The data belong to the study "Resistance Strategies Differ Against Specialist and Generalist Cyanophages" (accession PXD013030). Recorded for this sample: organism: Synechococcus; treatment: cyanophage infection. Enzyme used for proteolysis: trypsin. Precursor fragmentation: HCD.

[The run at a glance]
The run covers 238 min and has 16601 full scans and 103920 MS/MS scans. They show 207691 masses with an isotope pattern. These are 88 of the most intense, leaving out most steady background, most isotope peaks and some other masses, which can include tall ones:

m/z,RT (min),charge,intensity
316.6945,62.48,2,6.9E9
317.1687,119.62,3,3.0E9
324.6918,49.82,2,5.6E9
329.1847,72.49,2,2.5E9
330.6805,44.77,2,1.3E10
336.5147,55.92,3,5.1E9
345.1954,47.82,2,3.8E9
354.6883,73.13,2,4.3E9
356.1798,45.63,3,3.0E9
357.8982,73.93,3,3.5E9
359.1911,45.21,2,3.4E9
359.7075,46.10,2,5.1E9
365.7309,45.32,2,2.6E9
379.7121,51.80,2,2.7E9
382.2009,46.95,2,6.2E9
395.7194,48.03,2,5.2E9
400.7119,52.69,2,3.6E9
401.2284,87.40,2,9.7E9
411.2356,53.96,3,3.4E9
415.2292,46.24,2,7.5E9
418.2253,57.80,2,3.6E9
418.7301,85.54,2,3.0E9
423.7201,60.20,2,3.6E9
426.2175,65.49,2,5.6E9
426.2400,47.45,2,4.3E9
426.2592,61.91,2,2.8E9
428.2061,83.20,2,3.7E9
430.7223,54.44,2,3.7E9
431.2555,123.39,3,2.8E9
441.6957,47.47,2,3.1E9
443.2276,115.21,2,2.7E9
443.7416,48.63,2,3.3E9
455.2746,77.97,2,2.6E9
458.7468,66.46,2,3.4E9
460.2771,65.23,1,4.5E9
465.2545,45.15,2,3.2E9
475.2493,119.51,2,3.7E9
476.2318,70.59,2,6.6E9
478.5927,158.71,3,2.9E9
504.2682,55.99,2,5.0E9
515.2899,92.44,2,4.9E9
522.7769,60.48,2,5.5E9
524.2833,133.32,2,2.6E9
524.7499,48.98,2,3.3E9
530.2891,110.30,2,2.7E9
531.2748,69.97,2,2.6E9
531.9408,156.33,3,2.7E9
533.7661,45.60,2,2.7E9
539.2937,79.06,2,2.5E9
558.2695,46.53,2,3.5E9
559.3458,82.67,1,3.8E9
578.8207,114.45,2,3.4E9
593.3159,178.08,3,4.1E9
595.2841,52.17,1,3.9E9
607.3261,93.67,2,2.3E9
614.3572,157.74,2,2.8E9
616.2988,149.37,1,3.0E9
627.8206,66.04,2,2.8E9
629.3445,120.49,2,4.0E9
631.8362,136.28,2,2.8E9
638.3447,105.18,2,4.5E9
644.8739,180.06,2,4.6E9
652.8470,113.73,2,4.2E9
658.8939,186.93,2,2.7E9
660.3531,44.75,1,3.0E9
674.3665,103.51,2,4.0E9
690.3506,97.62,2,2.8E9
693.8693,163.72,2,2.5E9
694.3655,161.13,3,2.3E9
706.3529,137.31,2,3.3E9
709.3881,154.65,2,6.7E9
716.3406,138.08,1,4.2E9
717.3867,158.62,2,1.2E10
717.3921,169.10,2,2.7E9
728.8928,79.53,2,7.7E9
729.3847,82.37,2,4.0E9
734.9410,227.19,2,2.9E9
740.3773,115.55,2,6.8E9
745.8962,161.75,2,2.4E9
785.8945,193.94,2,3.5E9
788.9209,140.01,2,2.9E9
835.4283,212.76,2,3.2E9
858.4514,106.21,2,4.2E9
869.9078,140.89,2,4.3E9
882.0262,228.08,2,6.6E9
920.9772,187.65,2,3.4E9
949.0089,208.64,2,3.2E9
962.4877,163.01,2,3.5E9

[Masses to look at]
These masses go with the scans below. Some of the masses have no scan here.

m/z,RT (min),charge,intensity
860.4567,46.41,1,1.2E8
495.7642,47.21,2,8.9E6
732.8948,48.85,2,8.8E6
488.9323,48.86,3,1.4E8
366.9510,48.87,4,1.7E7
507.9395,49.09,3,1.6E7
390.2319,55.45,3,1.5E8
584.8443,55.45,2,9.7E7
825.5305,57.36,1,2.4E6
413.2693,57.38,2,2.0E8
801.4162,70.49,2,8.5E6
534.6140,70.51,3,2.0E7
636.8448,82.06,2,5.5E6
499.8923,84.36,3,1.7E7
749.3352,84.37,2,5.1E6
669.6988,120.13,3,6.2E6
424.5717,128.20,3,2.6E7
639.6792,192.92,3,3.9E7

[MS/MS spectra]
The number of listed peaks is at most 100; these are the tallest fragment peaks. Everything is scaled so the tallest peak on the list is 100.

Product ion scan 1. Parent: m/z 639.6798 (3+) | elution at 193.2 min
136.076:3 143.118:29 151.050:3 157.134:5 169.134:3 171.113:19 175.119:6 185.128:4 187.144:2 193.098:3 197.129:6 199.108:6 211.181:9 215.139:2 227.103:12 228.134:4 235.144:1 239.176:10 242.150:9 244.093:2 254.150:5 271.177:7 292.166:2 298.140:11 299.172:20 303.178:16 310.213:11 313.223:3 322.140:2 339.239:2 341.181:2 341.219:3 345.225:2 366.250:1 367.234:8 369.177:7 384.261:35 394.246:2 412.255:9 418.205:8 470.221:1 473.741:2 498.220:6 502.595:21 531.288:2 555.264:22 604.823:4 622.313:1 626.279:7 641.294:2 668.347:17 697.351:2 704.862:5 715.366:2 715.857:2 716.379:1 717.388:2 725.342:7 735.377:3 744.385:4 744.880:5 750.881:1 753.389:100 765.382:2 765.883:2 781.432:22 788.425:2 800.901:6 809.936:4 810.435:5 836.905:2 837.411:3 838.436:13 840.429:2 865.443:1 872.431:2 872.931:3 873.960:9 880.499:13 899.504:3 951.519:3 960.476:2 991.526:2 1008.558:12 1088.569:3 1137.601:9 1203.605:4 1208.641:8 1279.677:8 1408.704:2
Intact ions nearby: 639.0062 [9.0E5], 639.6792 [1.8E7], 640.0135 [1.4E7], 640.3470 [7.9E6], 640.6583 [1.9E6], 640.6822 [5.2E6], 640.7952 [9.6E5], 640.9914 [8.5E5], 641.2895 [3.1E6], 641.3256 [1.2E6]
Assigned peaks: y1 = 175.119; y3 = 303.178; y4 = 418.205; y5 = 555.264; y6 = 668.347; y7 = 781.432; y8 = 880.499; y9 = 1008.558; y10 = 1137.601; y11 = 1208.641; y11++ = 604.823; y12 = 1279.677; y13++ = 704.862; y14++ = 753.389; y15++ = 809.936; y16++ = 838.436; y17++ = 873.960; b2 = 171.113; b3 = 242.150; b4 = 299.172; b5 = 412.255; y9-NH3 = 991.526; y14-H2O++ = 744.385; y14-NH3++ = 744.880; y17-NH3++ = 865.443; b5-H2O = 394.246; a2 = 143.118; a4 = 271.177; a5 = 384.261; int(LA-CO) = 157.134; int(LA) = 185.128; int(PE-CO) = 199.108; int(PE) = 227.103; int(QV) = 228.134; int(DGA) = 244.093; int(PEA) = 298.140; int(QVL) = 341.219; int(PEAA) = 369.177; int(PEAAE) = 498.220; int(PEAAEQ) = 626.279; y15++ M+1 = 810.435
Hits: {"GLAGLPEAAEQVLIHDGAR": 0.99}

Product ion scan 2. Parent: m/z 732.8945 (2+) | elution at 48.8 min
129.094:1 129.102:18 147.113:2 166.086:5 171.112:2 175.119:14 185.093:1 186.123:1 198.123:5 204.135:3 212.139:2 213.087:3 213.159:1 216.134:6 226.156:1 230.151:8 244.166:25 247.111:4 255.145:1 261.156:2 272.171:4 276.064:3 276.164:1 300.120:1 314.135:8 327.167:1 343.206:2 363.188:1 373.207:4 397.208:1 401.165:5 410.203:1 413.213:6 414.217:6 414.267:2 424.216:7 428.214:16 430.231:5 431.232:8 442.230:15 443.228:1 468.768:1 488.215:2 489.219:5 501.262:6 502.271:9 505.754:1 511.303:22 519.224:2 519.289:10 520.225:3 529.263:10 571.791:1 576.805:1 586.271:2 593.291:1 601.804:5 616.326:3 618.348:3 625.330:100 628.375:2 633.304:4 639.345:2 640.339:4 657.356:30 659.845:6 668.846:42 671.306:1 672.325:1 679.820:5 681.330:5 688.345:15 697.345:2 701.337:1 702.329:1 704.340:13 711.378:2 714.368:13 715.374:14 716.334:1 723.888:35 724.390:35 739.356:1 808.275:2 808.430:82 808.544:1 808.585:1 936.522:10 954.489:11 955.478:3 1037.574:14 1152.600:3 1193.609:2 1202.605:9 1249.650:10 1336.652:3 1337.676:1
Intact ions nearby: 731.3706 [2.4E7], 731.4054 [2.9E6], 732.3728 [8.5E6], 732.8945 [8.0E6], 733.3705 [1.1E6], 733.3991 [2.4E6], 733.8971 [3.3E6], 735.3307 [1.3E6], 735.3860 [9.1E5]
Assigned peaks: y1 = 175.119; y2 = 272.171; y3 = 343.206; y5 = 511.303; y6 = 640.339; y7 = 711.378; y8 = 808.430; y9 = 936.522; y9++ = 468.768; y10 = 1037.574; y10++ = 519.289; y11 = 1152.600; y11++ = 576.805; y12 = 1249.650; y12++ = 625.330; y13++ = 668.846; b2 = 216.134; b4 = 428.214; b5 = 529.263; b6 = 657.356; b9 = 954.489; b12 = 1193.609; y2-NH3 = 255.145; y12-H2O++ = 616.326; y13-H2O++ = 659.845; b2-H2O = 198.123; b4-H2O = 410.203; b6-H2O = 639.345; precursor-H2O++ = 723.888; precursor-NH3++ = 724.390; int(SP) = 185.093; int(TK-H2O) = 212.139; int(PD) = 213.087; int(KP) = 226.156; int(TK) = 230.151; int(SPD) = 300.120; int(PDT) = 314.135; int(SPDT) = 401.165; int(PDTK) = 442.230
Hits: {"KSPDTKPAEPAAPR": 0.99}

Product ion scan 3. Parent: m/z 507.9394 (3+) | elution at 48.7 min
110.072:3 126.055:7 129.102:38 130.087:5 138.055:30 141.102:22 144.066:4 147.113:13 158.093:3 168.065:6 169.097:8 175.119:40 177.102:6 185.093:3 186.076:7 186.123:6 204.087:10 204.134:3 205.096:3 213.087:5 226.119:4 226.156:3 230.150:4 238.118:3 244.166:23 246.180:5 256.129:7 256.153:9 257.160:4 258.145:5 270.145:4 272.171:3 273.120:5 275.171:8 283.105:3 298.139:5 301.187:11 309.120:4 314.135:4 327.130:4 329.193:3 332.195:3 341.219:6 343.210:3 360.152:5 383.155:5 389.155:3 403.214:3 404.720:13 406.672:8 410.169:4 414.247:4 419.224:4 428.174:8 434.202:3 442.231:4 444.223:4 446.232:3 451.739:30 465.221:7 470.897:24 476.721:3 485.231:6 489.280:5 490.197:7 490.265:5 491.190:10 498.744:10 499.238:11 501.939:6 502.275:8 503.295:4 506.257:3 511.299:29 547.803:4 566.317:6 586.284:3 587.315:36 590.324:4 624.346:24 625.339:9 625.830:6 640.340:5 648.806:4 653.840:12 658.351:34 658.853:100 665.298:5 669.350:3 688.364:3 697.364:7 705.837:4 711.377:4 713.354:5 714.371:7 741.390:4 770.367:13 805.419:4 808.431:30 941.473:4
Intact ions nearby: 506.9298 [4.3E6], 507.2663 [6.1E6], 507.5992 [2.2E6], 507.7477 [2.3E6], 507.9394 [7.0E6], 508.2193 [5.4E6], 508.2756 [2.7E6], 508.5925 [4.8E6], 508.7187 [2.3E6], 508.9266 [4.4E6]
Assigned peaks: y1 = 175.119; y2 = 272.171; y3 = 343.210; y4 = 414.247; y5 = 511.299; y5++ = 256.153; y6 = 640.340; y7 = 711.377; y8 = 808.431; y8++ = 404.720; y12++ = 653.840; y13++ = 697.364; b4 = 485.231; b5 = 586.284; b6 = 714.371; b9++ = 506.257; y1-NH3 = 158.093; precursor-H2O+++ = 501.939; int(PAE) = 298.139; precursor-H2O+++ M+1 = 502.275
Hits: {"KSPD(+57.02)TKPAEPAAPR": 0.25, "K(+57.02)SPDTKPAEPAAPR": 0.20, "KSPDTK(+57.02)PAEPAAPR": 0.15, "(+57.02)-KSPDTKPAEPAAPR": 0.10}

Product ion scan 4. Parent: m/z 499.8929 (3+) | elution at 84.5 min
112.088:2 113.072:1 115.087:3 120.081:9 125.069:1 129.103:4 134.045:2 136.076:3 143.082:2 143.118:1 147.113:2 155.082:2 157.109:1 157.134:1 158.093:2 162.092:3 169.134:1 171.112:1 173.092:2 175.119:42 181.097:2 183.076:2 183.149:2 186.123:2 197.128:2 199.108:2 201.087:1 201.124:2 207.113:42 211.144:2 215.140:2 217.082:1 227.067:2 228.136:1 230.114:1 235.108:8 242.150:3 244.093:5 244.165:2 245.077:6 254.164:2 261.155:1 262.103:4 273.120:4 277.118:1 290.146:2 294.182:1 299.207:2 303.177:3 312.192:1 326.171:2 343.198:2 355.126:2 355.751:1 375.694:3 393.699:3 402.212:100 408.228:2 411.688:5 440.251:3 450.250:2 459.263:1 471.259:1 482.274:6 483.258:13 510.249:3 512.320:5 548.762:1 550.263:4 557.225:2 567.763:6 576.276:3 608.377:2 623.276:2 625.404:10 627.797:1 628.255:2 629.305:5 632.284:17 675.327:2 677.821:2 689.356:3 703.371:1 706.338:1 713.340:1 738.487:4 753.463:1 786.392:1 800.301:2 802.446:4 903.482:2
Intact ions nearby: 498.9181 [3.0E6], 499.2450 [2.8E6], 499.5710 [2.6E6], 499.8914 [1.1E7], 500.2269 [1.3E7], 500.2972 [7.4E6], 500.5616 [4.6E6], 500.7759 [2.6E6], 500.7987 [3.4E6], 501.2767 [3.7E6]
Assigned peaks: y1 = 175.119; y2 = 290.146; y4 = 550.263; y6++ = 402.212; y8++ = 510.249; y9++ = 567.763; y10++ = 632.284; b2 = 235.108; y1-H2O = 157.109; y1-NH3 = 158.093; y2-NH3 = 273.120; y6-NH3 = 786.392; y6-NH3++ = 393.699; y10-H2O++ = 623.276; a2 = 207.113; int(DT) = 217.082; int(ED-H2O) = 227.067; int(ED) = 245.077; int(PR) = 254.164; int(FE) = 277.118; int(PRPYD) = 629.305; Imm-R-NH3 = 112.088; Imm-F = 120.081; Imm-Y = 136.076
Hits: {"SFEDTDPRPYDR": 0.99}

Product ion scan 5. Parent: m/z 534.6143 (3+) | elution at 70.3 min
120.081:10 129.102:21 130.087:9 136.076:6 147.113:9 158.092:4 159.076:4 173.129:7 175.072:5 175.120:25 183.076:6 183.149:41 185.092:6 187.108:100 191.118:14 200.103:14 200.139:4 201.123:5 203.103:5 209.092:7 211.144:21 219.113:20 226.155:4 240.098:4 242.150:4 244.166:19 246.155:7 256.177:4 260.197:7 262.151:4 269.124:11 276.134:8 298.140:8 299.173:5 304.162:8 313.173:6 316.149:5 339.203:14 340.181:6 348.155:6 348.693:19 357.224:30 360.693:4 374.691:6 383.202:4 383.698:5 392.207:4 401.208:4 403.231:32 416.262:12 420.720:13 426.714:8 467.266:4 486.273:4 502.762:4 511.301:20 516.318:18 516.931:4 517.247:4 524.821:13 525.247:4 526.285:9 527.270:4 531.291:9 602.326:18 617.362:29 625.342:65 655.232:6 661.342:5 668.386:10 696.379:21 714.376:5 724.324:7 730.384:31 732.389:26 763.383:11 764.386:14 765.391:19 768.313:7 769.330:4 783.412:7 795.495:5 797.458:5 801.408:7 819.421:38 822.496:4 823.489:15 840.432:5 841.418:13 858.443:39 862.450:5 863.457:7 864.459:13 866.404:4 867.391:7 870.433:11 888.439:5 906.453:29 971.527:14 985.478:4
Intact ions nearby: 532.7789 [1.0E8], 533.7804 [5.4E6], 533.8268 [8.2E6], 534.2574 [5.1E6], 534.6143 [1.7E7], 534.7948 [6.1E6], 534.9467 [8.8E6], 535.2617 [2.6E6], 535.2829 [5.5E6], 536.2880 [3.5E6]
Assigned peaks: y1 = 175.120; y2 = 304.162; y3 = 403.231; y4 = 516.318; y5 = 617.362; y6 = 732.389; y7 = 819.421; y8 = 906.453; b2 = 256.177; b3 = 357.224; b5 = 511.301; b6 = 625.342; b6++ = 313.173; b7 = 696.379; b7++ = 348.693; b8 = 783.412; b8++ = 392.207; b10 = 985.478; y1-NH3 = 158.092; y6-H2O = 714.376; y7-H2O = 801.408; y7-H2O++ = 401.208; y8-H2O = 888.439; b2-NH3++ = 120.081; b7-NH3++ = 340.181; b8-H2O++ = 383.202; b8-NH3++ = 383.698; a7 = 668.386; int(PGN) = 269.124
Hits: {"RVTPGNASSDTIVER": 0.99}

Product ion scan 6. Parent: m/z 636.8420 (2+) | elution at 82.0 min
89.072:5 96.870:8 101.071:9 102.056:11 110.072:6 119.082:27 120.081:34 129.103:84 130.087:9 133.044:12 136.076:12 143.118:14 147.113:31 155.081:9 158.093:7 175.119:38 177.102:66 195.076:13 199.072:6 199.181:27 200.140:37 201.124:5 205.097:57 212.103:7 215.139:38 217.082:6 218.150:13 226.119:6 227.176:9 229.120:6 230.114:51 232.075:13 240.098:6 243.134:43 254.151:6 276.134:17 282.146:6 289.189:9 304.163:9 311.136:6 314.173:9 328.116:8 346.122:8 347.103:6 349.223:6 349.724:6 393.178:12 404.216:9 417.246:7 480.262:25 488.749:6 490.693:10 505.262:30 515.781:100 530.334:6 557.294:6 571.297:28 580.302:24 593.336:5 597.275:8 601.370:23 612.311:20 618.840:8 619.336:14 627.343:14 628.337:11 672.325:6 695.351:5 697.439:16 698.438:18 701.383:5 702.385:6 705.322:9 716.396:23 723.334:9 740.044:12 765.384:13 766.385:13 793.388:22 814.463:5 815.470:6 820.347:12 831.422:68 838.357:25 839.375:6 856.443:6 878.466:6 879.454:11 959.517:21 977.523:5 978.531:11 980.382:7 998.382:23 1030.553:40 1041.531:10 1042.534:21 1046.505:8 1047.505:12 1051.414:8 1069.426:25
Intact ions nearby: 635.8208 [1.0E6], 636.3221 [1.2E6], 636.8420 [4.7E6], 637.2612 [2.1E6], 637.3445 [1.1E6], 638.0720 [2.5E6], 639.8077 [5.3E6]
Assigned peaks: y1 = 175.119; y2 = 304.163; y3 = 417.246; y4 = 530.334; y5 = 601.370; y6 = 716.396; y7 = 831.422; y8 = 959.517; y8++ = 480.262; y9 = 1030.553; y9++ = 515.781; y10++ = 580.302; b2 = 243.134; b3 = 314.173; b5 = 557.294; b6 = 672.325; b8 = 856.443; y1-NH3 = 158.093; y10-H2O++ = 571.297; a2 = 215.139; precursor-NH3++ = 628.337; Imm-E = 102.056
Hits: {"LEAKDDALIER": 0.99}

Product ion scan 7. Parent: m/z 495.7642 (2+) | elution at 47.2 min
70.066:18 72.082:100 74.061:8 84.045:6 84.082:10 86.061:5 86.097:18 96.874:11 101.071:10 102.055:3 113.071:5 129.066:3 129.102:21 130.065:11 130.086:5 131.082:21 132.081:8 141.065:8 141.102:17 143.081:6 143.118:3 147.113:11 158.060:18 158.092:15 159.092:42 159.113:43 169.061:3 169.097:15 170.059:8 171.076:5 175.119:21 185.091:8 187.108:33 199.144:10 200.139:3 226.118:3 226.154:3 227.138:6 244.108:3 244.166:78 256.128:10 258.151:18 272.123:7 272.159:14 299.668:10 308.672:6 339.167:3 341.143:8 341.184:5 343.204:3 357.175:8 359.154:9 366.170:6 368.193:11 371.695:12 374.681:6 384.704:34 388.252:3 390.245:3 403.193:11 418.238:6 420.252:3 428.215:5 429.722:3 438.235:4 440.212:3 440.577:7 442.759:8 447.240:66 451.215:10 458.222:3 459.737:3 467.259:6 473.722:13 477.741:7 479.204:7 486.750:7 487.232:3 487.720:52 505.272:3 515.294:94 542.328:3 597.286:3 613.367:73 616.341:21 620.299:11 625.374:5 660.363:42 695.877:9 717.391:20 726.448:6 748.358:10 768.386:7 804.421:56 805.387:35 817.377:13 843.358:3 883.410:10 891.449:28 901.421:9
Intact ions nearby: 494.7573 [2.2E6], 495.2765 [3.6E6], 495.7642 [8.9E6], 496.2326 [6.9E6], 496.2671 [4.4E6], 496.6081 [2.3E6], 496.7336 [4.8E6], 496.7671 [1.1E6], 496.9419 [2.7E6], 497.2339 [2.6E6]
Assigned peaks: y1 = 175.119; y4 = 418.238; y5 = 515.294; y5++ = 258.151; y6 = 616.341; y6++ = 308.672; y7 = 717.391; y8 = 804.421; y9 = 891.449; b2 = 187.108; y1-NH3 = 158.092; y6-H2O++ = 299.668; b2-H2O = 169.097; b3-H2O = 256.128; b4-H2O = 357.175; b5-H2O = 458.222; a2 = 159.113; int(PATA) = 341.184; Imm-P = 70.066; Imm-V = 72.082; Imm-T = 74.061
Hits: {"VSSTTPATAR": 0.98}

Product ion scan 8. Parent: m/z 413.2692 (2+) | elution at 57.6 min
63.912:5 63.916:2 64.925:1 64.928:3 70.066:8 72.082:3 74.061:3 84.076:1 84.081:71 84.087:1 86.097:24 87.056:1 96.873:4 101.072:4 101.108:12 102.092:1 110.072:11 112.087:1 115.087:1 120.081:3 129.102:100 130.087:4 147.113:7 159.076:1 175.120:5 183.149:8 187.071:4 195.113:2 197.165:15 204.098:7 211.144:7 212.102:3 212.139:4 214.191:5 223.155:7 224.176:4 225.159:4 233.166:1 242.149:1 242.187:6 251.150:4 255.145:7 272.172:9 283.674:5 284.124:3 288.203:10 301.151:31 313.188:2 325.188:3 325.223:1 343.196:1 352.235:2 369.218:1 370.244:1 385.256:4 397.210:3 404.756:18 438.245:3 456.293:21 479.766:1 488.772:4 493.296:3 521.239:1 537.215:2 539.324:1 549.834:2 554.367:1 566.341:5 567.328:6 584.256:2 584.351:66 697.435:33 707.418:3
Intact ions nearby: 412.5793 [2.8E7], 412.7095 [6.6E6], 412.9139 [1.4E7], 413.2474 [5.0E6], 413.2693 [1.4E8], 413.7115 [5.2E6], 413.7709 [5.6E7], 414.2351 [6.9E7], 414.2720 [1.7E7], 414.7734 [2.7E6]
Assigned peaks: y1 = 175.120; y2 = 272.172; y3 = 385.256; y4 = 456.293; y5 = 584.351; y6 = 697.435; b2 = 242.187; b3 = 370.244; b5 = 554.367; y2-NH3 = 255.145; y5-NH3 = 567.328; b2-H2O = 224.176; b2-NH3 = 225.159; b3-H2O = 352.235; b4-H2O++ = 212.139; a1 = 101.108; a2 = 214.191; precursor-NH3++ = 404.756; int(IQA) = 313.188; Imm-P = 70.066; Imm-K-NH3 = 84.081; Imm-L/I = 86.097; Imm-Q = 101.072; Imm-R-NH3 = 112.087
Hits: {"KIQALPR": 0.99}

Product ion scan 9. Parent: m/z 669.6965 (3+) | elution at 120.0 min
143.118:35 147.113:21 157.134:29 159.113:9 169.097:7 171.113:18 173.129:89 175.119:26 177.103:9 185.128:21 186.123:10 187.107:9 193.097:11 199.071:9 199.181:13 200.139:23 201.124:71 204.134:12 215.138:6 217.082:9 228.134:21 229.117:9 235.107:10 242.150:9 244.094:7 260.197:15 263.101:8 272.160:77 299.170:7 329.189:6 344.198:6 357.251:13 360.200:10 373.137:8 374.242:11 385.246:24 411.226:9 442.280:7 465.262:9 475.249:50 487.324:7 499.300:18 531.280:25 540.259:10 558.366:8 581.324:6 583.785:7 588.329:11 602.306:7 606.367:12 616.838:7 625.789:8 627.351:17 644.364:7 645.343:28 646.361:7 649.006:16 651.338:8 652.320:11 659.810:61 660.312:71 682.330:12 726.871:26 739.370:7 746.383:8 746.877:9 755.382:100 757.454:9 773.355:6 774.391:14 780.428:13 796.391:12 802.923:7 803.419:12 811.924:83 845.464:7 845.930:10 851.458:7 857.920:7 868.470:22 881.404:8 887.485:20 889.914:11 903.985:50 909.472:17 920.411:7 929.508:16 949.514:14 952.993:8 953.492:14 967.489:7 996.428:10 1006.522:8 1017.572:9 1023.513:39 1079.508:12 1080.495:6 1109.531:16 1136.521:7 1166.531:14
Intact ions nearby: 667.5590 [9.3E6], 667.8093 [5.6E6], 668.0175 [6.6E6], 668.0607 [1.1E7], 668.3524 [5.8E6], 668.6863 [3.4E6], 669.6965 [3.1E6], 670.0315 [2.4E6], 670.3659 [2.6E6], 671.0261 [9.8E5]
Assigned peaks: y1 = 147.113; y2 = 260.197; y3 = 374.242; y4 = 487.324; y5 = 558.366; y12++ = 645.343; y13++ = 726.871; y14++ = 755.382; y15++ = 811.924; y16++ = 868.470; y17++ = 903.985; b2 = 201.124; b3 = 272.160; b4 = 385.246; y14-H2O++ = 746.383; y15-H2O++ = 802.923; y15-NH3++ = 803.419; a2 = 173.129; a4 = 357.251; int(ALN) = 299.170
Hits: {"TVAIIGYGSQGH(+57.02)AHALNLK": 0.35, "TVAIIGYGSQGHAH(+57.02)ALNLK": 0.35}

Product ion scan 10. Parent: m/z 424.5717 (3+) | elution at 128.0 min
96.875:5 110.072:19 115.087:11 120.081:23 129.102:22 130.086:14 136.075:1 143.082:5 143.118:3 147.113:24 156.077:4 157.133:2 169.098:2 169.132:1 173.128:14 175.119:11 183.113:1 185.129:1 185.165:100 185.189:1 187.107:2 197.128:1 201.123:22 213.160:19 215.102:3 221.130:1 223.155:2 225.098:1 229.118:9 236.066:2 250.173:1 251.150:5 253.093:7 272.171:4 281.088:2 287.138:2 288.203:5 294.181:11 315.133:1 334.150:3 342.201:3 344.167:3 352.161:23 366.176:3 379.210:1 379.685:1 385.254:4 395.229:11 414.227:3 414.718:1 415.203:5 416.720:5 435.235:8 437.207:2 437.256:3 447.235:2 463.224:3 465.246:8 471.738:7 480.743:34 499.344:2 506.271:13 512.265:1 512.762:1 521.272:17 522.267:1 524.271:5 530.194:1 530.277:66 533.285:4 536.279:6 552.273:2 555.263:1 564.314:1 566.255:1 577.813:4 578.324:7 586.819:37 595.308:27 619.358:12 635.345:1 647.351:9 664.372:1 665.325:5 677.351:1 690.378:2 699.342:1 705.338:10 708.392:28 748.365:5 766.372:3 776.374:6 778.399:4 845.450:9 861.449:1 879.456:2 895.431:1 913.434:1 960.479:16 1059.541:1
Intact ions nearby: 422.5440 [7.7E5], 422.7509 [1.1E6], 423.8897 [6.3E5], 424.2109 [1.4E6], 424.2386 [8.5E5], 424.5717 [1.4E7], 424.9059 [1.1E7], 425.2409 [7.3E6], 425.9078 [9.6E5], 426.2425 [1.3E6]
Assigned peaks: y1 = 147.113; y2 = 294.181; y3 = 395.229; y4 = 524.271; y5 = 595.308; y6 = 708.392; y7 = 845.450; y8 = 960.479; y8++ = 480.743; y9 = 1059.541; y9++ = 530.277; y10++ = 586.819; b2 = 213.160; b5 = 564.314; y1-H2O = 129.102; y1-NH3 = 130.086; y6-H2O = 690.378; y7-H2O++ = 414.227; y7-NH3++ = 414.718; y8-H2O++ = 471.738; y9-H2O++ = 521.272; y10-H2O++ = 577.813; a2 = 185.165; int(LA-CO) = 157.133; int(LA) = 185.129; int(VD-CO) = 187.107; int(VD) = 215.102; int(HL-CO) = 223.155; int(DH-CO) = 225.098; int(HL) = 251.150; int(DH) = 253.093; int(VDH) = 352.161; int(DHL) = 366.176; int(IVDH) = 465.246; Imm-H = 110.072; Imm-F = 120.081
Hits: {"VIVDHLAETFK": 0.99}

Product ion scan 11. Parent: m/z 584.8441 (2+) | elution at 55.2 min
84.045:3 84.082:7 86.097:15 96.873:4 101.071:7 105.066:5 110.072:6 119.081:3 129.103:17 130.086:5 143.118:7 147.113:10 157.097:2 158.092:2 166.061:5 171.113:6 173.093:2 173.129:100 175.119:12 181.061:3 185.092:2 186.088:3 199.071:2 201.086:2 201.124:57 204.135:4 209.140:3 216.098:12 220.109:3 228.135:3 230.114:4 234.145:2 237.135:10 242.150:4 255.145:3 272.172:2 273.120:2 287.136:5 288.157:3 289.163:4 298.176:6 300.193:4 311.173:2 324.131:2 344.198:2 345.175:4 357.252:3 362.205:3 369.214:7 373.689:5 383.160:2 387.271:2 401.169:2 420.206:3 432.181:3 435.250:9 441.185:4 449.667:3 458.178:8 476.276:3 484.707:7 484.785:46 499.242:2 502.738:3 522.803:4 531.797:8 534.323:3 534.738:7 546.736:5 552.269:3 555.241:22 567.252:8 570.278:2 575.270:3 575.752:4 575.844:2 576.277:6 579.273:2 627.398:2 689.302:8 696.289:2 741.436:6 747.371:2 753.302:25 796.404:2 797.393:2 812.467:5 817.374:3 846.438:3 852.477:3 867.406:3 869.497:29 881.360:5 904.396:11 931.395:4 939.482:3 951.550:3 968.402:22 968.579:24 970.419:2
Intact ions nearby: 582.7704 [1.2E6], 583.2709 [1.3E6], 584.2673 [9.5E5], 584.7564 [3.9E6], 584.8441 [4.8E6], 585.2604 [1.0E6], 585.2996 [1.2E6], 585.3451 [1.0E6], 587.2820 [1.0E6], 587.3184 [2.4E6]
Assigned peaks: y1 = 147.113; y3 = 357.252; y5 = 627.398; y6 = 741.436; y7 = 812.467; y8 = 869.497; y8++ = 435.250; y9 = 968.579; y9++ = 484.785; y10++ = 534.323; b2 = 201.124; b3 = 300.193; y1-H2O = 129.103; y1-NH3 = 130.086; y8-NH3 = 852.477; y9-NH3 = 951.550; y9-NH3++ = 476.276; a2 = 173.129; precursor-H2O++ = 575.844; int(VG) = 157.097; int(AN-CO) = 158.092; int(AN) = 186.088; int(VGA) = 228.135; Imm-K-NH3 = 84.082; Imm-L/I = 86.097
Hits: {"TVVGANNRPLK": 0.99}

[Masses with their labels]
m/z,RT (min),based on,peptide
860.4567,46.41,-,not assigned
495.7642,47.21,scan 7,VSSTTPATAR
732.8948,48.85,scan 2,KSPDTKPAEPAAPR
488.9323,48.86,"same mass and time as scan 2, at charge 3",KSPDTKPAEPAAPR
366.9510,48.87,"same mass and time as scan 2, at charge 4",KSPDTKPAEPAAPR
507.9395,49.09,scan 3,KSPD(+57.02)TKPAEPAAPR (only a guess)
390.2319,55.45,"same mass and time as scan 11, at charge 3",TVVGANNRPLK
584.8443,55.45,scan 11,TVVGANNRPLK
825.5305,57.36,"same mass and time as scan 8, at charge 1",KIQALPR
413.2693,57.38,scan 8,KIQALPR
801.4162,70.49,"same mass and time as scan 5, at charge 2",RVTPGNASSDTIVER
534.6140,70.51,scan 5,RVTPGNASSDTIVER
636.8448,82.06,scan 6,LEAKDDALIER
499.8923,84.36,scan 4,SFEDTDPRPYDR
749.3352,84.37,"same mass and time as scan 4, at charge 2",SFEDTDPRPYDR
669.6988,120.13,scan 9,TVAIIGYGSQGH(+57.02)AHALNLK (only a guess)
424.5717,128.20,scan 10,VIVDHLAETFK
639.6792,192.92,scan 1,GLAGLPEAAEQVLIHDGAR